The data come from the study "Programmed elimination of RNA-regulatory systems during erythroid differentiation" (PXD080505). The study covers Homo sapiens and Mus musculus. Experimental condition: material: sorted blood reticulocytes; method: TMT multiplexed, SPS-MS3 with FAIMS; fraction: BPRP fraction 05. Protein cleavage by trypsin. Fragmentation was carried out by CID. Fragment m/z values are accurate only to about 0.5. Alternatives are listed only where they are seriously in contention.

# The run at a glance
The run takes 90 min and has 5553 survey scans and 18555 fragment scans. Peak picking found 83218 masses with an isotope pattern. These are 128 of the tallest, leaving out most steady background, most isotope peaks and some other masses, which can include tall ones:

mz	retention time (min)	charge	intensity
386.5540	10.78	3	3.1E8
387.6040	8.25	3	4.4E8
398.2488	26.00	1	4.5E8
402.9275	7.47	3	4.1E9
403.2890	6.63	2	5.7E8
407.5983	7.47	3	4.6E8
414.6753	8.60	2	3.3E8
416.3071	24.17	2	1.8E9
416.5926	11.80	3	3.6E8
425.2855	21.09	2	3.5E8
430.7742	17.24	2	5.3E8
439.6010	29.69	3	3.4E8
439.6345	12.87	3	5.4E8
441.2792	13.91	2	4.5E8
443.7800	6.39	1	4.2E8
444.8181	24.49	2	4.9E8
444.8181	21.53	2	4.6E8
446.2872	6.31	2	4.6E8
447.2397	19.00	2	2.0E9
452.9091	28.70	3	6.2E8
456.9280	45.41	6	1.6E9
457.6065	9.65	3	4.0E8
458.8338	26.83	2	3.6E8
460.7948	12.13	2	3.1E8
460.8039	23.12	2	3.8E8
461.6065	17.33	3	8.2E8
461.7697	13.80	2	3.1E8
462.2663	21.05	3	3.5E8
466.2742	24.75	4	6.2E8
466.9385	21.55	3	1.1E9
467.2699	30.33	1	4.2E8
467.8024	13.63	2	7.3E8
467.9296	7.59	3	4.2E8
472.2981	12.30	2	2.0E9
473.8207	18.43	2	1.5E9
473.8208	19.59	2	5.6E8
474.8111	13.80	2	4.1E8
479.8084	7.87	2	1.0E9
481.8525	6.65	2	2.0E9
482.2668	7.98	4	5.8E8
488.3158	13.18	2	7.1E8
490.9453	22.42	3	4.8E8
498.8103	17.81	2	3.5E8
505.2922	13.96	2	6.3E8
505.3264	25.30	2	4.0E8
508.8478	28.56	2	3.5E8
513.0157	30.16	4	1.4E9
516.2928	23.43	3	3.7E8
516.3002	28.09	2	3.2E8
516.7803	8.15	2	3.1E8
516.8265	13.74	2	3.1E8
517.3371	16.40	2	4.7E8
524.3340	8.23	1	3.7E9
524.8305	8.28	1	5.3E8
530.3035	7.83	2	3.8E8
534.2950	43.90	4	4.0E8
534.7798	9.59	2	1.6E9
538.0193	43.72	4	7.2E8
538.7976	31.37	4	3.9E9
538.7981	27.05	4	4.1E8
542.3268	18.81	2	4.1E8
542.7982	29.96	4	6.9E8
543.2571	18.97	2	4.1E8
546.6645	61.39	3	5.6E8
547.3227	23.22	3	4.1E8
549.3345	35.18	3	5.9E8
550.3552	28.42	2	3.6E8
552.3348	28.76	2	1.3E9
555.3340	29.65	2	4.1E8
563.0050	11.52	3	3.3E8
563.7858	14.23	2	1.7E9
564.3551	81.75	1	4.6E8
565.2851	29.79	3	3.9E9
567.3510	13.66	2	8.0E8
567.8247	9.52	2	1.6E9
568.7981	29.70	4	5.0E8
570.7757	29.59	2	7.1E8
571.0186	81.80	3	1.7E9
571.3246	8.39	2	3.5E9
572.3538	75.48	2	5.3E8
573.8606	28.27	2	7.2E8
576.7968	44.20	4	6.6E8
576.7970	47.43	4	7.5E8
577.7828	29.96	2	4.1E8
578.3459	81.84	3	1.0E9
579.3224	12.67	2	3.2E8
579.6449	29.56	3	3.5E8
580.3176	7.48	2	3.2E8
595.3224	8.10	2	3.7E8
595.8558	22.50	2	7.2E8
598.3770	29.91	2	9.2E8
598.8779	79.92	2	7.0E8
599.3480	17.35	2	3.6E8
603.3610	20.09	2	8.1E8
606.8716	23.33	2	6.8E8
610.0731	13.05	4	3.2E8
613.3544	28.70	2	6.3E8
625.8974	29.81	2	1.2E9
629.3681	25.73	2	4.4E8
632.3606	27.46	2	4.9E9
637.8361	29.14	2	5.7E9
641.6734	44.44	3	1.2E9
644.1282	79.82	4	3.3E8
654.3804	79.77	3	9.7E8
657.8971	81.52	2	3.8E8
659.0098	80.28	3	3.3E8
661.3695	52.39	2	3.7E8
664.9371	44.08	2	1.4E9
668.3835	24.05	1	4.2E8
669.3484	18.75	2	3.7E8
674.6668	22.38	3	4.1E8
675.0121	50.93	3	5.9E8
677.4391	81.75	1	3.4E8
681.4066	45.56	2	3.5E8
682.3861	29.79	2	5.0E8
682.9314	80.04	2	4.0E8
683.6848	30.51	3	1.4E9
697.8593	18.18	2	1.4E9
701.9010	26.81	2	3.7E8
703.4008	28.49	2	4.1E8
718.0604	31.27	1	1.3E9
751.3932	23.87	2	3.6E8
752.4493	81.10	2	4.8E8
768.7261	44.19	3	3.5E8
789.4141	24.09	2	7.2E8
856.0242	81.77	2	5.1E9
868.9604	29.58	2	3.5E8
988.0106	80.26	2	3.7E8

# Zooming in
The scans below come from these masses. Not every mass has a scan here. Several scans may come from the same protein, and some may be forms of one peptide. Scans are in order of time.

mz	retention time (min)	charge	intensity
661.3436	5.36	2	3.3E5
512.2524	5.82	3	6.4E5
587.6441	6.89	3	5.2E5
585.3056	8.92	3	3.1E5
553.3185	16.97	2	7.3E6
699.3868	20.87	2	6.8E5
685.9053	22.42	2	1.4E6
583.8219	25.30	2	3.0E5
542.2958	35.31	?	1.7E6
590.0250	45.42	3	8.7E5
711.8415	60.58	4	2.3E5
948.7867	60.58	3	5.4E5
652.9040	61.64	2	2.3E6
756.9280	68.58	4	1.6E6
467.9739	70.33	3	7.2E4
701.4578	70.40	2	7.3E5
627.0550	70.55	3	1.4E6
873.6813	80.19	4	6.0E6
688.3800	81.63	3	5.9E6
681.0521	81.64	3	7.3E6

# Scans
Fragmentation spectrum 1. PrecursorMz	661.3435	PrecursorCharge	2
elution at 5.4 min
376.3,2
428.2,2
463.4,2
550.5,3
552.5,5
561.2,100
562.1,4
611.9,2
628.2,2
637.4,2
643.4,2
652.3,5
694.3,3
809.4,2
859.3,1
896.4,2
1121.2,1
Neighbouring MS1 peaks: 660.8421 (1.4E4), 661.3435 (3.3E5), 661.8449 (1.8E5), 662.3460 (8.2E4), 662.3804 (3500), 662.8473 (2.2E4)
What each peak is:
376.3  y(1)+
463.4  y(2)+
550.5  y(3)+
637.4  y(4)+
694.3  y(5)+
809.4  y(6)+
896.4  y(7)+
561.2  y(9)++
611.9  y(10)++
628.2  b(6)+
859.3  b(9)+
552.5  y(9)-H2O++
652.3  parent-H2O++
ID: VTPQSDGSSSK(tmt) [99%]

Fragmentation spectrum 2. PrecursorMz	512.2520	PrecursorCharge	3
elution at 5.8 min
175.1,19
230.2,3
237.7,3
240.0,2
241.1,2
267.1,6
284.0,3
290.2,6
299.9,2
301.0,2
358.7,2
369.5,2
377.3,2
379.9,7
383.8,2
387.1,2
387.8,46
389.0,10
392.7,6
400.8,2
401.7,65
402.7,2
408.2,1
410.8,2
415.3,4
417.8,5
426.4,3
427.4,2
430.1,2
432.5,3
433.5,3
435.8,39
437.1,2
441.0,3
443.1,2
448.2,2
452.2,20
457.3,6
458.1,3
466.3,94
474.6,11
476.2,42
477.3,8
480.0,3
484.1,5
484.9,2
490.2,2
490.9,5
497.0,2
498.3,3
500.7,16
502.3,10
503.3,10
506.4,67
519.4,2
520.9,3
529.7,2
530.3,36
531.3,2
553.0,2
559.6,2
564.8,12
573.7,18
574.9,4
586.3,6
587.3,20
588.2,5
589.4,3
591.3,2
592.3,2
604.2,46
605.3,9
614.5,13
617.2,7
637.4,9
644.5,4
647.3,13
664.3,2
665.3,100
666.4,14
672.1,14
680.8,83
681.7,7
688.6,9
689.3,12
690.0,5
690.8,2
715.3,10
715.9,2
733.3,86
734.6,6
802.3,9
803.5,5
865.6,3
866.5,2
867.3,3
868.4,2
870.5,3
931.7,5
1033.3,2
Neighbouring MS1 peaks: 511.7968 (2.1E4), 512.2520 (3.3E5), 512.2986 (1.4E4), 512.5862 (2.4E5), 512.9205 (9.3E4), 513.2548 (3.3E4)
What each peak is:
175.1  y(1)+
290.2  y(2)+
476.2  y(4)+
604.2  y(5)+
733.3  y(6)+
870.5  y(7)+
435.8  y(7)++
415.3  b(2)+
502.3  b(3)+
665.3  b(4)+
802.3  b(5)+
401.7  b(5)++
466.3  b(6)++
530.3  b(7)++
573.7  b(8)++
680.8  b(10)++
715.3  y(6)-H2O+
647.3  b(4)-H2O+
564.8  b(8)-H2O++
614.5  b(9)-H2O++
672.1  b(10)-H2O++
637.4  a(4)+
506.4  parent-H2O+++
477.3  y(4)+ 13C
605.3  y(5)+ 13C
666.4  b(4)+ 13C
ID: (tmt)-QGSYHEQSVDR [99%]

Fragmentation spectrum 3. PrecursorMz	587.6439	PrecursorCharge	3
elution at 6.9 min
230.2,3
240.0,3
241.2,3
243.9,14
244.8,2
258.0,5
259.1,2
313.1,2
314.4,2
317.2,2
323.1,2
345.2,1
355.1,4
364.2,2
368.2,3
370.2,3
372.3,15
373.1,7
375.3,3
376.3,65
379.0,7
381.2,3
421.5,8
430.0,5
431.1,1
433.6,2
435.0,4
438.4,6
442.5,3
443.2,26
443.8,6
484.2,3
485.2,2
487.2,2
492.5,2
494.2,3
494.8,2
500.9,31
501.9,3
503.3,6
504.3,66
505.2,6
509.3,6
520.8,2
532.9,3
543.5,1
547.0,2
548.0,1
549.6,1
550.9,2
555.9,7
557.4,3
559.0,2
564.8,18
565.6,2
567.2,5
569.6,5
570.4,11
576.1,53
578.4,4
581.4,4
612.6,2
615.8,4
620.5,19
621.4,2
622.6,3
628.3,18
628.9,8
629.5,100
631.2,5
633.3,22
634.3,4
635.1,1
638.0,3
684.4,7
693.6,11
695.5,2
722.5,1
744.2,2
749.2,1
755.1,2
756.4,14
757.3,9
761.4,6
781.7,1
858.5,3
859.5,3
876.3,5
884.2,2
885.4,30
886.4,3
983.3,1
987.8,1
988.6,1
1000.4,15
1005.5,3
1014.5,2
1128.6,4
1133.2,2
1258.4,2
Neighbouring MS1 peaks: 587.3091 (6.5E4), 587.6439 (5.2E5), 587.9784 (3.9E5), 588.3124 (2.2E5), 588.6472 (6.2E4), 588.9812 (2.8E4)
What each peak is:
376.3  y(1)+
504.3  y(2)+
633.3  y(3)+
761.4  y(4)+
381.2  y(4)++
1005.5  y(6)+
503.3  y(6)++
567.2  y(7)++
372.3  b(2)+
628.3  b(4)+
756.4  b(5)+
885.4  b(6)+
443.2  b(6)++
1000.4  b(7)+
500.9  b(7)++
1128.6  b(8)+
564.8  b(8)++
629.5  b(9)++
693.6  b(10)++
620.5  b(9)-H2O++
505.2  y(2)+ 13C
634.3  y(3)+ 13C
757.3  b(5)+ 13C
886.4  b(6)+ 13C
ID: (tmt)-AAQQQEDQEQK(tmt) [99%]

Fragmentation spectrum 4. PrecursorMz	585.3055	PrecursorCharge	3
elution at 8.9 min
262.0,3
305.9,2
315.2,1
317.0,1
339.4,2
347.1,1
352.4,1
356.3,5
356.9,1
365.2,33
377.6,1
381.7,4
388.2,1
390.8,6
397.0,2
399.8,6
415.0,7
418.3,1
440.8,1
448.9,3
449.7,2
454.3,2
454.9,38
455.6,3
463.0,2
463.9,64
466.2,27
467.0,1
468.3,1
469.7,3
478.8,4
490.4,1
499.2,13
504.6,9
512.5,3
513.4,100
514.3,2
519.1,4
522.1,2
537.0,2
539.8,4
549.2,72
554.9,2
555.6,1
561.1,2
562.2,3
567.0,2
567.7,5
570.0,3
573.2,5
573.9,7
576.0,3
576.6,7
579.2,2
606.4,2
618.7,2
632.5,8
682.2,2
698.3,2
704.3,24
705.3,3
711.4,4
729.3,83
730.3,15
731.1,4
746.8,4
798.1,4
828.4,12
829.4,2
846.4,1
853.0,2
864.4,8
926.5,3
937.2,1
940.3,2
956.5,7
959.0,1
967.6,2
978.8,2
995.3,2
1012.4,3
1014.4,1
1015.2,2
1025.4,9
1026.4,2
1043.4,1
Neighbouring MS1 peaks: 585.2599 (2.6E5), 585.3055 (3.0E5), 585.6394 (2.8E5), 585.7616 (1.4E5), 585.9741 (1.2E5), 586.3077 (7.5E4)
What each peak is:
262.0  y(2)+
632.5  y(5)+
729.3  y(6)+
365.2  y(6)++
828.4  y(7)+
956.5  y(8)+
478.8  y(8)++
926.5  b(6)+
463.9  b(6)++
1025.4  b(7)+
513.4  b(7)++
746.8  b(11)++
454.9  b(6)-H2O++
504.6  b(7)-H2O++ or b(7)-NH3++
730.3  y(6)+ 13C
829.4  y(7)+ 13C
1026.4  b(7)+ 13C
ID: (tmt)-HENTSQVPLQESR [99%]

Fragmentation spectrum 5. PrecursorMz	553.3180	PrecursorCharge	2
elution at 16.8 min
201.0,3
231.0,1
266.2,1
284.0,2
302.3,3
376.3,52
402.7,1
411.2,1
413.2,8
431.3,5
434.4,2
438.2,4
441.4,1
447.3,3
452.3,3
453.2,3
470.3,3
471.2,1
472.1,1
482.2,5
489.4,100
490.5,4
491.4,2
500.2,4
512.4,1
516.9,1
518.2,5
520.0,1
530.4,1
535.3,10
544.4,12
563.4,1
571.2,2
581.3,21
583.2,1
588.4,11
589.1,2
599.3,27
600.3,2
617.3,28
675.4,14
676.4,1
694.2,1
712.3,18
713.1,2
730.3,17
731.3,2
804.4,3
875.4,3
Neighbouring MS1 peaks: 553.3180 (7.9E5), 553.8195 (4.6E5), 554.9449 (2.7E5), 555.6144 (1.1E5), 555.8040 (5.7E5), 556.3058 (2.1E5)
What each peak is:
376.3  y(1)+
489.4  y(2)+
588.4  y(3)+
675.4  y(4)+
804.4  y(5)+
875.4  y(6)+
438.2  y(6)++
302.3  b(3)+
431.3  b(4)+
518.2  b(5)+
617.3  b(6)+
730.3  b(7)+
284.0  b(3)-H2O+
413.2  b(4)-H2O+
500.2  b(5)-H2O+
599.3  b(6)-H2O+
712.3  b(7)-H2O+
544.4  parent-H2O++
490.5  y(2)+ 13C
600.3  b(6)-H2O+ 13C
676.4  y(4)+ 13C
713.1  b(7)-H2O+ 13C
731.3  b(7)+ 13C
ID: ETAESVLK(tmt) [99%]

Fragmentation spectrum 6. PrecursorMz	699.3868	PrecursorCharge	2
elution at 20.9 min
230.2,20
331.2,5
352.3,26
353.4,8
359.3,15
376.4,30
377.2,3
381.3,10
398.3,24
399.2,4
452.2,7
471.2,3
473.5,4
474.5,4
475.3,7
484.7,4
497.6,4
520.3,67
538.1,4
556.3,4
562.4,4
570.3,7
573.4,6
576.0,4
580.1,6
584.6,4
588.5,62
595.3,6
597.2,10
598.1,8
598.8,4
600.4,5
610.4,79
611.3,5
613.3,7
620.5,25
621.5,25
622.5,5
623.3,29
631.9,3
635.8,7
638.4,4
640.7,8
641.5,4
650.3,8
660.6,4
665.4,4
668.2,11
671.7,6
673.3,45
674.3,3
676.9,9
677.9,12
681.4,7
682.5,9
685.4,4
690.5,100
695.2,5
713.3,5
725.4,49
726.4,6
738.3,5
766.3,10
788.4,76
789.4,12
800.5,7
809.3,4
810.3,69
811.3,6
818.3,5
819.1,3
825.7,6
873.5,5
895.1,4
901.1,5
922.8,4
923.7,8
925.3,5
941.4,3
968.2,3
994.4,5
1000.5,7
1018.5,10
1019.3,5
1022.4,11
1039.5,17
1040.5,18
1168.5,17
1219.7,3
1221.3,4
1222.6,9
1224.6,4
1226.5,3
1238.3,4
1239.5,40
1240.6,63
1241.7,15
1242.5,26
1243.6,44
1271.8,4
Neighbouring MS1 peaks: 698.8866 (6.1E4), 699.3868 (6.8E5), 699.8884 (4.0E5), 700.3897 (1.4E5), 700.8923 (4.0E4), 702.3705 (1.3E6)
What each peak is: none
ID: unknown

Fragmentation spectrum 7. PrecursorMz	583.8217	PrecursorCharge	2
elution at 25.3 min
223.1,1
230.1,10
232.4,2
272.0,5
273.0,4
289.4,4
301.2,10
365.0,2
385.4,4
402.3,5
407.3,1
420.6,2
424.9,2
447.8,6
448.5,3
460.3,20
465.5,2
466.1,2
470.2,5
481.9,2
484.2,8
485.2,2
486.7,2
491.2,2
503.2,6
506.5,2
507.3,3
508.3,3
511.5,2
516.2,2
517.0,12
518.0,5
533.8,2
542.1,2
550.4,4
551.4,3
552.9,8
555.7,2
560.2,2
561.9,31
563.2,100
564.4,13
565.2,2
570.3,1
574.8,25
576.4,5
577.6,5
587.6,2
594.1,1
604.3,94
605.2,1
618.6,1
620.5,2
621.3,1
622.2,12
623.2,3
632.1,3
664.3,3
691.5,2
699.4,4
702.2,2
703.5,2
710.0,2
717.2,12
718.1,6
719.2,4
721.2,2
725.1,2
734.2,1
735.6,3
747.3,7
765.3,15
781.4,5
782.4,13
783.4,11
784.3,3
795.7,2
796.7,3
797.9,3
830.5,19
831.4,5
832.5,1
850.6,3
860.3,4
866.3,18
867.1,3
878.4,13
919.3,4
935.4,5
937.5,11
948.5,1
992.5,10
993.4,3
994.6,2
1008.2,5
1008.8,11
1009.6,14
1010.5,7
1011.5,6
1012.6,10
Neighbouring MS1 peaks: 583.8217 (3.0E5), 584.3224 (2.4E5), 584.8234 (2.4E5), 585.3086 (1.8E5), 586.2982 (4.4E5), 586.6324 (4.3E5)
What each peak is:
503.2  y(5)+
604.3  y(6)+
866.3  y(8)+
301.2  b(1)+
563.2  b(3)+
664.3  b(4)+
765.3  b(5)+
878.4  b(6)+
935.4  b(7)+
992.5  b(8)+
747.3  b(5)-H2O+
860.3  b(6)-H2O+
574.8  parent-H2O++
564.4  b(3)+ 13C
605.2  y(6)+ 13C
993.4  b(8)+ 13C
ID: (tmt)-AFDTTLGGR [99%]

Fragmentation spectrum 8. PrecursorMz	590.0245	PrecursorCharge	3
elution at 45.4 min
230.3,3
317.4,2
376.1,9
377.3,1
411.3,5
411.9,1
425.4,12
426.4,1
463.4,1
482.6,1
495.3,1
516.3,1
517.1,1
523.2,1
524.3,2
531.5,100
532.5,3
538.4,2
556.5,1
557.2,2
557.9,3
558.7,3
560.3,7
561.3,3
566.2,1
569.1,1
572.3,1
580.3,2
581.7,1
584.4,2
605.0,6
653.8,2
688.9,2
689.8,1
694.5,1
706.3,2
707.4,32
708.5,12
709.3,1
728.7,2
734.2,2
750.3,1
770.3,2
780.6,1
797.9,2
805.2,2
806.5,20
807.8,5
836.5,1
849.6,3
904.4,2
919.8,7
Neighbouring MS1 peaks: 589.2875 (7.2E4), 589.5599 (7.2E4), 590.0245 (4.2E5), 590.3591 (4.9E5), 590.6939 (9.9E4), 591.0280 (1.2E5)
What each peak is:
560.3  y(3)+
707.4  y(4)+
849.6  b(3)+
425.4  b(3)++
531.5  b(5)++
605.0  b(6)++
376.1  y(1)+ or b(2)++
561.3  y(3)+ 13C
708.5  y(4)+ 13C
ID: (tmt)-YK(tmt)VPDFPSK(tmt) [99%]

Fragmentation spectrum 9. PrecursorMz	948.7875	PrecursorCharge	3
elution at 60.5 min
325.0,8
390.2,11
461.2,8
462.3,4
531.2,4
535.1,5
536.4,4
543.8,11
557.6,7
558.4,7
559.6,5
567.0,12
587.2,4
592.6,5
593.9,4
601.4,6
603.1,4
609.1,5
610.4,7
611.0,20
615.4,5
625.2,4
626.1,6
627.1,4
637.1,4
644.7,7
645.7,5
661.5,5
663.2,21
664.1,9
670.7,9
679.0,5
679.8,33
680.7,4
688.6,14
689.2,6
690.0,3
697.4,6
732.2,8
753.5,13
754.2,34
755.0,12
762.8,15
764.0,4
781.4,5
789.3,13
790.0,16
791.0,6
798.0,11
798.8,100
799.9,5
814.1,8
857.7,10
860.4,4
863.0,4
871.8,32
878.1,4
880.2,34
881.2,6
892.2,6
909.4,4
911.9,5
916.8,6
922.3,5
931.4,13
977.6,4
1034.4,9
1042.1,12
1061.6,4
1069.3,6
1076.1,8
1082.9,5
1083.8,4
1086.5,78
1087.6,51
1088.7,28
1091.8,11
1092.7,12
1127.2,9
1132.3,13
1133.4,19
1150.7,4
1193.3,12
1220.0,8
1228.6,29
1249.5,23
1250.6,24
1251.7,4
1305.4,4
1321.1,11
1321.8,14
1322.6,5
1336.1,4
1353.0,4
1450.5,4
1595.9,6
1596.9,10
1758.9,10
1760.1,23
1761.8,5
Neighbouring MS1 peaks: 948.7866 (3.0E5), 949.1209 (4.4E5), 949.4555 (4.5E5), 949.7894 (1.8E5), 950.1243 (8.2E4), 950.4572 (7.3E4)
What each peak is:
390.2  y(3)+
461.2  y(4)+
663.2  y(6)+
1086.5  y(10)+
543.8  y(10)++
1249.5  y(11)+
625.2  y(11)++
732.2  b(5)+
1132.3  b(9)+
697.4  b(12)++
762.8  b(13)++
798.8  b(14)++
1758.9  b(15)+
880.2  b(15)++
1042.1  b(18)++
1091.8  b(19)++
1127.2  b(20)++
754.2  b(13)-H2O++
789.3  b(14)-H2O++
664.1  y(6)+ 13C
1087.6  y(10)+ 13C
ID: (tmt)-TNSAENNTASSSMAYPNLVAMASQR [99%]

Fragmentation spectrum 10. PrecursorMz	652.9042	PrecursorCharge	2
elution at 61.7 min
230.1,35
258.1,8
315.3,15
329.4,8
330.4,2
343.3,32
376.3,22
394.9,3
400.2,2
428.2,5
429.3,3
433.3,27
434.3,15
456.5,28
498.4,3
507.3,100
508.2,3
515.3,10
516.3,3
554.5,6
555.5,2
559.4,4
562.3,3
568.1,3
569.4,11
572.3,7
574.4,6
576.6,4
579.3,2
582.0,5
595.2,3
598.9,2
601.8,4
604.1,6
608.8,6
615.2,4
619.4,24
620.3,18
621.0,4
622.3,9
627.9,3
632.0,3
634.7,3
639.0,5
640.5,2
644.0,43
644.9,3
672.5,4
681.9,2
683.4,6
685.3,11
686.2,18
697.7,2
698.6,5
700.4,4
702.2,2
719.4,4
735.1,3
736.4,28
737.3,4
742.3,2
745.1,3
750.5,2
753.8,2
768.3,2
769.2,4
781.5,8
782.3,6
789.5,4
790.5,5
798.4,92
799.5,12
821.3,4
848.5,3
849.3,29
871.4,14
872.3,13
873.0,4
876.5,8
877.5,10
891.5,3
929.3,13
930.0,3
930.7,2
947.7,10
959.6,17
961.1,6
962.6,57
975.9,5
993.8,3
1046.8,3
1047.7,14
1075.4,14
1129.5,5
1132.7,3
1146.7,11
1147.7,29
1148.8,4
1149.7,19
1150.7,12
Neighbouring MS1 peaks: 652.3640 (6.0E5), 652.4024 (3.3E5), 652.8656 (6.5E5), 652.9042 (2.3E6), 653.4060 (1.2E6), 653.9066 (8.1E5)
What each peak is:
376.3  y(1)+
507.3  y(2)+
622.3  y(3)+
736.4  y(4)+
849.3  y(5)+
962.6  y(6)+
343.3  b(1)+
456.5  b(2)+
569.4  b(3)+
683.4  b(4)+
798.4  b(5)+
781.5  b(5)-NH3+
315.3  a(1)+
644.0  parent-H2O++
508.2  y(2)+ 13C
737.3  y(4)+ 13C
799.5  b(5)+ 13C
ID: (tmt)-ILLNDMK(tmt) [99%]

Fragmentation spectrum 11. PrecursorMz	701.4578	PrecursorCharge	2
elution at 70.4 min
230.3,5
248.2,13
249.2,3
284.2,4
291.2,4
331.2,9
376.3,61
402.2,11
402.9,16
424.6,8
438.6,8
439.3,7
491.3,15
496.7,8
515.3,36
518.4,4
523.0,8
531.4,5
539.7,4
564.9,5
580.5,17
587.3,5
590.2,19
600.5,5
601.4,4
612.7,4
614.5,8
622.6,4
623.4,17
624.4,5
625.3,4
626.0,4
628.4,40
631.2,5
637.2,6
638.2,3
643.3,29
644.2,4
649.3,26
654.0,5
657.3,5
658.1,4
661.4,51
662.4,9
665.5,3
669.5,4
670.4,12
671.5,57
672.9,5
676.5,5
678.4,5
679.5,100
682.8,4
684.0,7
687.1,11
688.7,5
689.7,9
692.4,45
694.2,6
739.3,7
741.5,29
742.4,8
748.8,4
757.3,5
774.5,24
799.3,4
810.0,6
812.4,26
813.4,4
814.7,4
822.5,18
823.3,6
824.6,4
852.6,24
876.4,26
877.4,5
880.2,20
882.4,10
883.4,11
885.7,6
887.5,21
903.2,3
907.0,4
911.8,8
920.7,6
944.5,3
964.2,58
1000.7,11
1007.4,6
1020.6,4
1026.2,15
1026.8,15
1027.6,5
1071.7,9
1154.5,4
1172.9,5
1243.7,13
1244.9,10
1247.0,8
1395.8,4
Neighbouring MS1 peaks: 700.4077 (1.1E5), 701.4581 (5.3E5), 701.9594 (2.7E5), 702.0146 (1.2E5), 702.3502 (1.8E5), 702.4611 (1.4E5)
What each peak is:
376.3  y(1)+
491.3  y(2)+
590.2  y(3)+
661.4  y(4)+
774.5  y(5)+
887.5  y(6)+
1000.7  y(7)+
1071.7  y(8)+
331.2  b(1)+
402.2  b(2)+
515.3  b(3)+
628.4  b(4)+
741.5  b(5)+
812.4  b(6)+
692.4  parent-H2O++
662.4  y(4)+ 13C
742.4  b(5)+ 13C
813.4  b(6)+ 13C
ID: (tmt)-TALLIAVDK(tmt) [99%]

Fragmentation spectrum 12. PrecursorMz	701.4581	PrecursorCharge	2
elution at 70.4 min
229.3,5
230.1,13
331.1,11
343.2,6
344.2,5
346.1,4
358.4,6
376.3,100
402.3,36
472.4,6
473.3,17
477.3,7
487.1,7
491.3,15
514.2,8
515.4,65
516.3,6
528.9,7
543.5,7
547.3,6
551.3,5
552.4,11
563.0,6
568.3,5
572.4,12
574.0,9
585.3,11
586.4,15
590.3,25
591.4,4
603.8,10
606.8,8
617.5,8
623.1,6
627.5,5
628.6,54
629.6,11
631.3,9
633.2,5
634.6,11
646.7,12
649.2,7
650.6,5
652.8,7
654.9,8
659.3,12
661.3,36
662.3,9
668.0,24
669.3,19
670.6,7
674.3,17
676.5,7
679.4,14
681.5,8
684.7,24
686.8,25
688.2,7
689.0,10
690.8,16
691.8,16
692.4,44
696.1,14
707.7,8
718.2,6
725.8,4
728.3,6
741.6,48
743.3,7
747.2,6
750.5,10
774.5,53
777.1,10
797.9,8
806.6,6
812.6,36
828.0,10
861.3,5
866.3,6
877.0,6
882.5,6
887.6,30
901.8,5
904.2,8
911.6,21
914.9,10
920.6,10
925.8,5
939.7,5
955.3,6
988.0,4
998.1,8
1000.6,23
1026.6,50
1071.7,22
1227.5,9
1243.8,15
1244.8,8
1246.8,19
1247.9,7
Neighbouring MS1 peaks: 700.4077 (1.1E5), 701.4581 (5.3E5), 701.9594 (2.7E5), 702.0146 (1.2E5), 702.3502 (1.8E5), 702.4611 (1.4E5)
The same precursor as scan 11 and at about the same time. Shared peaks include scan 11's y(1)+, y(2)+, y(3)+, y(4)+, y(5)+, y(6)+, y(7)+ and y(8)+.
What each peak is:
376.3  y(1)+
491.3  y(2)+
590.3  y(3)+
661.3  y(4)+
774.5  y(5)+
887.6  y(6)+
1000.6  y(7)+
1071.7  y(8)+
402.3  b(2)+
515.4  b(3)+
628.6  b(4)+
741.6  b(5)+
812.6  b(6)+
911.6  b(7)+
1026.6  b(8)+
473.3  y(2)-H2O+
572.4  y(3)-H2O+
331.1  b(1)+ or y(4)++
692.4  parent-H2O++
516.3  b(3)+ 13C
591.4  y(3)+ 13C
629.6  b(4)+ 13C
662.3  y(4)+ 13C
ID: (tmt)-TALLIAVDK(tmt) [99%]

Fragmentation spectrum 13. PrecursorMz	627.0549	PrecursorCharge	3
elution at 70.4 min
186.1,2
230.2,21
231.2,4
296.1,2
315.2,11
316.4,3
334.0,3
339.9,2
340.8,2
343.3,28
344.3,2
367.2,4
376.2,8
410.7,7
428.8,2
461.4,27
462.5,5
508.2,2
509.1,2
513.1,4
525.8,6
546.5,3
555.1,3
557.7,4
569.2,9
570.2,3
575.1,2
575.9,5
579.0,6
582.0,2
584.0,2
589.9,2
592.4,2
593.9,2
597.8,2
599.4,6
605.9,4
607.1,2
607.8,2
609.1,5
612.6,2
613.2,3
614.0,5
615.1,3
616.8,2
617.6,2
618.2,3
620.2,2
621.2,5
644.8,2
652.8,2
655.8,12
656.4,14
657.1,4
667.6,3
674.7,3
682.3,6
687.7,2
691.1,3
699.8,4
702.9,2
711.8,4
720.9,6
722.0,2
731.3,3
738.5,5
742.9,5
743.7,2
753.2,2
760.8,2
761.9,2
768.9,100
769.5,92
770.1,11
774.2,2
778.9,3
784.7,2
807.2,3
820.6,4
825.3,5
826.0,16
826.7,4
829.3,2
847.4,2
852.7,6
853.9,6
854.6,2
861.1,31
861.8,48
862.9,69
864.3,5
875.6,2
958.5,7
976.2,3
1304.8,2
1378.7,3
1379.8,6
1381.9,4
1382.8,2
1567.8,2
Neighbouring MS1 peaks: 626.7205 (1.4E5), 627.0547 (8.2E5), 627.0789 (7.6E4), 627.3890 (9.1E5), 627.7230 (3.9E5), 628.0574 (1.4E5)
What each peak is:
376.2  y(1)+
820.6  y(3)+
461.4  y(4)++
525.8  y(5)++
599.4  y(6)++
655.8  y(7)++
768.9  y(9)++
343.3  b(1)+
569.2  b(3)+
682.3  b(4)+
829.3  b(5)+
958.5  b(6)+
315.2  a(1)+
570.2  b(3)+ 13C
ID: (tmt)-LPELFETSK(tmt)K(tmt) [99%]

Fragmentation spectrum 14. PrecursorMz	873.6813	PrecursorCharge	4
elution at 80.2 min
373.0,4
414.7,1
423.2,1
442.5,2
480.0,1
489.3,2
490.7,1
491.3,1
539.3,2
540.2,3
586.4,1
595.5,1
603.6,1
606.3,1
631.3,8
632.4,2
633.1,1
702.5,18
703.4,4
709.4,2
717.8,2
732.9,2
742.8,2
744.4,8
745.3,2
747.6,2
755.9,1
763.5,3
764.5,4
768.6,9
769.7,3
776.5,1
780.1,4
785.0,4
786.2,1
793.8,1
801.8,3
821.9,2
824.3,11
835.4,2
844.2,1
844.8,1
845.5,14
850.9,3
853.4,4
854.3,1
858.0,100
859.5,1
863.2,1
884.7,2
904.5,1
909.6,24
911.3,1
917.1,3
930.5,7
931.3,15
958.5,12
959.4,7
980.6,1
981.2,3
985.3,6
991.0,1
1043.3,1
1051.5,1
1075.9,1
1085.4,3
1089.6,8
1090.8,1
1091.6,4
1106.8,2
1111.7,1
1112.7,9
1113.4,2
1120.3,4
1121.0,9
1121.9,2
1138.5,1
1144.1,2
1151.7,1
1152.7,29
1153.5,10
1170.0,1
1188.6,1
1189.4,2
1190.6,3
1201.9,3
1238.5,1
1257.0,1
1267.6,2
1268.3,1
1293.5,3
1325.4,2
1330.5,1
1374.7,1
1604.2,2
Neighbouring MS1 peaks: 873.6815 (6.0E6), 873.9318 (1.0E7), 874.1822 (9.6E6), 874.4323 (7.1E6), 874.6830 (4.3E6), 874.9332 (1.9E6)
What each peak is: none
ID: none found

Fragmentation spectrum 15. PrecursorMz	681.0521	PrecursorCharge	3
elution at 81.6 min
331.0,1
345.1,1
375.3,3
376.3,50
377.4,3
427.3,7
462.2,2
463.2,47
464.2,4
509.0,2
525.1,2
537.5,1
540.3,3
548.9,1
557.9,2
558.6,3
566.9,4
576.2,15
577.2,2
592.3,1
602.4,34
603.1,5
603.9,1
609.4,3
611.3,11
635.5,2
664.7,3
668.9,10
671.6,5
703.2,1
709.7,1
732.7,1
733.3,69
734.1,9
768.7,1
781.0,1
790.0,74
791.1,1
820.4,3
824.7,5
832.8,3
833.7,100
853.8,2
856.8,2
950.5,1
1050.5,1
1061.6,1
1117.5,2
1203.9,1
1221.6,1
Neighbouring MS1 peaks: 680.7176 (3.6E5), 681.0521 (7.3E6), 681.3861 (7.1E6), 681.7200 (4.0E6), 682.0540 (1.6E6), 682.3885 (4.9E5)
What each peak is:
376.3  y(1)+
463.2  y(2)+
576.2  y(3)+
820.4  y(5)+
525.1  b(7)++
611.3  b(9)++
733.3  b(11)++
790.0  b(12)++
833.7  b(13)++
566.9  b(8)-H2O++
602.4  b(9)-H2O++
377.4  y(1)+ 13C
464.2  y(2)+ 13C
577.2  y(3)+ 13C
ID: (tmt)-NFTTEQVTAMLLSK(tmt) [99%]

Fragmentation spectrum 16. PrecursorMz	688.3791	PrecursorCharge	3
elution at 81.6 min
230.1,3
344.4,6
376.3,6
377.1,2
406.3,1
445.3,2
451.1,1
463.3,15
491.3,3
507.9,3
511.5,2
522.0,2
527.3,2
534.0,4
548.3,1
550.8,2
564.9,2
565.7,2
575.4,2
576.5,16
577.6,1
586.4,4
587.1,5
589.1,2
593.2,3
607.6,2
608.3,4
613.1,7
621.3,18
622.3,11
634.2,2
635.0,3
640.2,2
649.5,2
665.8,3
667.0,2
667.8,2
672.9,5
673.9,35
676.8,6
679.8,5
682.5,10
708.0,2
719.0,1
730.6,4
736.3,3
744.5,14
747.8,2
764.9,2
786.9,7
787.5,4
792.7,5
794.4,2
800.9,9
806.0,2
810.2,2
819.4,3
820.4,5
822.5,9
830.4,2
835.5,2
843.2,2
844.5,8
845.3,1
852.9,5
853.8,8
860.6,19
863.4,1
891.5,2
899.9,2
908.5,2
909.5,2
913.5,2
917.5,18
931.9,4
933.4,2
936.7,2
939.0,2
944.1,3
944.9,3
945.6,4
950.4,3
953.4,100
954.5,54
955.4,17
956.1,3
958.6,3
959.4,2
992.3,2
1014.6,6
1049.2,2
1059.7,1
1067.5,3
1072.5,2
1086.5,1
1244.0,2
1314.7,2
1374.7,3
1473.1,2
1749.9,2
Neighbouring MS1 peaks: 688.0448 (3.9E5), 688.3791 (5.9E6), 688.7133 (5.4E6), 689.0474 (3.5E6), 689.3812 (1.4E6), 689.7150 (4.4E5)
What each peak is: none
ID: unknown

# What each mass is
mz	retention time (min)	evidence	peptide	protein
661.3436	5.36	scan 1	VTPQSDGSSSK(tmt)	Hspa4
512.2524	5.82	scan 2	(tmt)-QGSYHEQSVDR	FLG of Homo sapiens, a contaminant
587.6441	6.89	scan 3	(tmt)-AAQQQEDQEQK(tmt)	Igbp1
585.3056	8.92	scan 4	(tmt)-HENTSQVPLQESR	FLG of Homo sapiens, a contaminant
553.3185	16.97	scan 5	ETAESVLK(tmt)	Hspa4
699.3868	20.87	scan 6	not assigned	-
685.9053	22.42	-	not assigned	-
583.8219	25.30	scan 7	(tmt)-AFDTTLGGR	Hspa4
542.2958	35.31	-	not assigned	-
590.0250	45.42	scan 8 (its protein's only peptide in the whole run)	(tmt)-YK(tmt)VPDFPSK(tmt)	Snx22 (rests on one peptide)
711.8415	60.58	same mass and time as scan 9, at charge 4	(tmt)-TNSAENNTASSSMAYPNLVAMASQR	Igbp1
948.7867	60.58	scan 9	(tmt)-TNSAENNTASSSMAYPNLVAMASQR	Igbp1
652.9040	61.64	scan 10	(tmt)-ILLNDMK(tmt)	Rnasel
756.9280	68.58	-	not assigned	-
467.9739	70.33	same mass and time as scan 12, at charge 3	(tmt)-TALLIAVDK(tmt)	Rnasel
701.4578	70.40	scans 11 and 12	(tmt)-TALLIAVDK(tmt)	Rnasel
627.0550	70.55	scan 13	(tmt)-LPELFETSK(tmt)K(tmt)	Igbp1
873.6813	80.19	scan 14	not assigned	-
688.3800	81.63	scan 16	not assigned	-
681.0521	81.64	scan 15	(tmt)-NFTTEQVTAMLLSK(tmt)	Hspa4

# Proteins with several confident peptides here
- Scans 1, 5, 7 and 15: 4 peptides of Heat shock 70 kDa protein 4 (Hspa4, Q61316). These scans cover residues 111-124, 127-134, 226-234 and 467-477 of its 841 residues.
- Scans 2 and 4: 2 peptides of Filaggrin (FLG, P20930, Homo sapiens), a common contaminant. These scans cover residues 276-288 and 1501-1511 of its 4061 residues.
- Scans 3, 9 and 13: 3 peptides of Immunoglobulin-binding protein 1 (Igbp1, Q61249). These scans cover residues 13-22, 132-156 and 297-307 of its 340 residues.
- Scans 10, 11 and 12: 2 peptides of 2-5A-dependent ribonuclease (Rnasel, Q05921). These scans cover residues 186-192 and 275-283 of its 735 residues.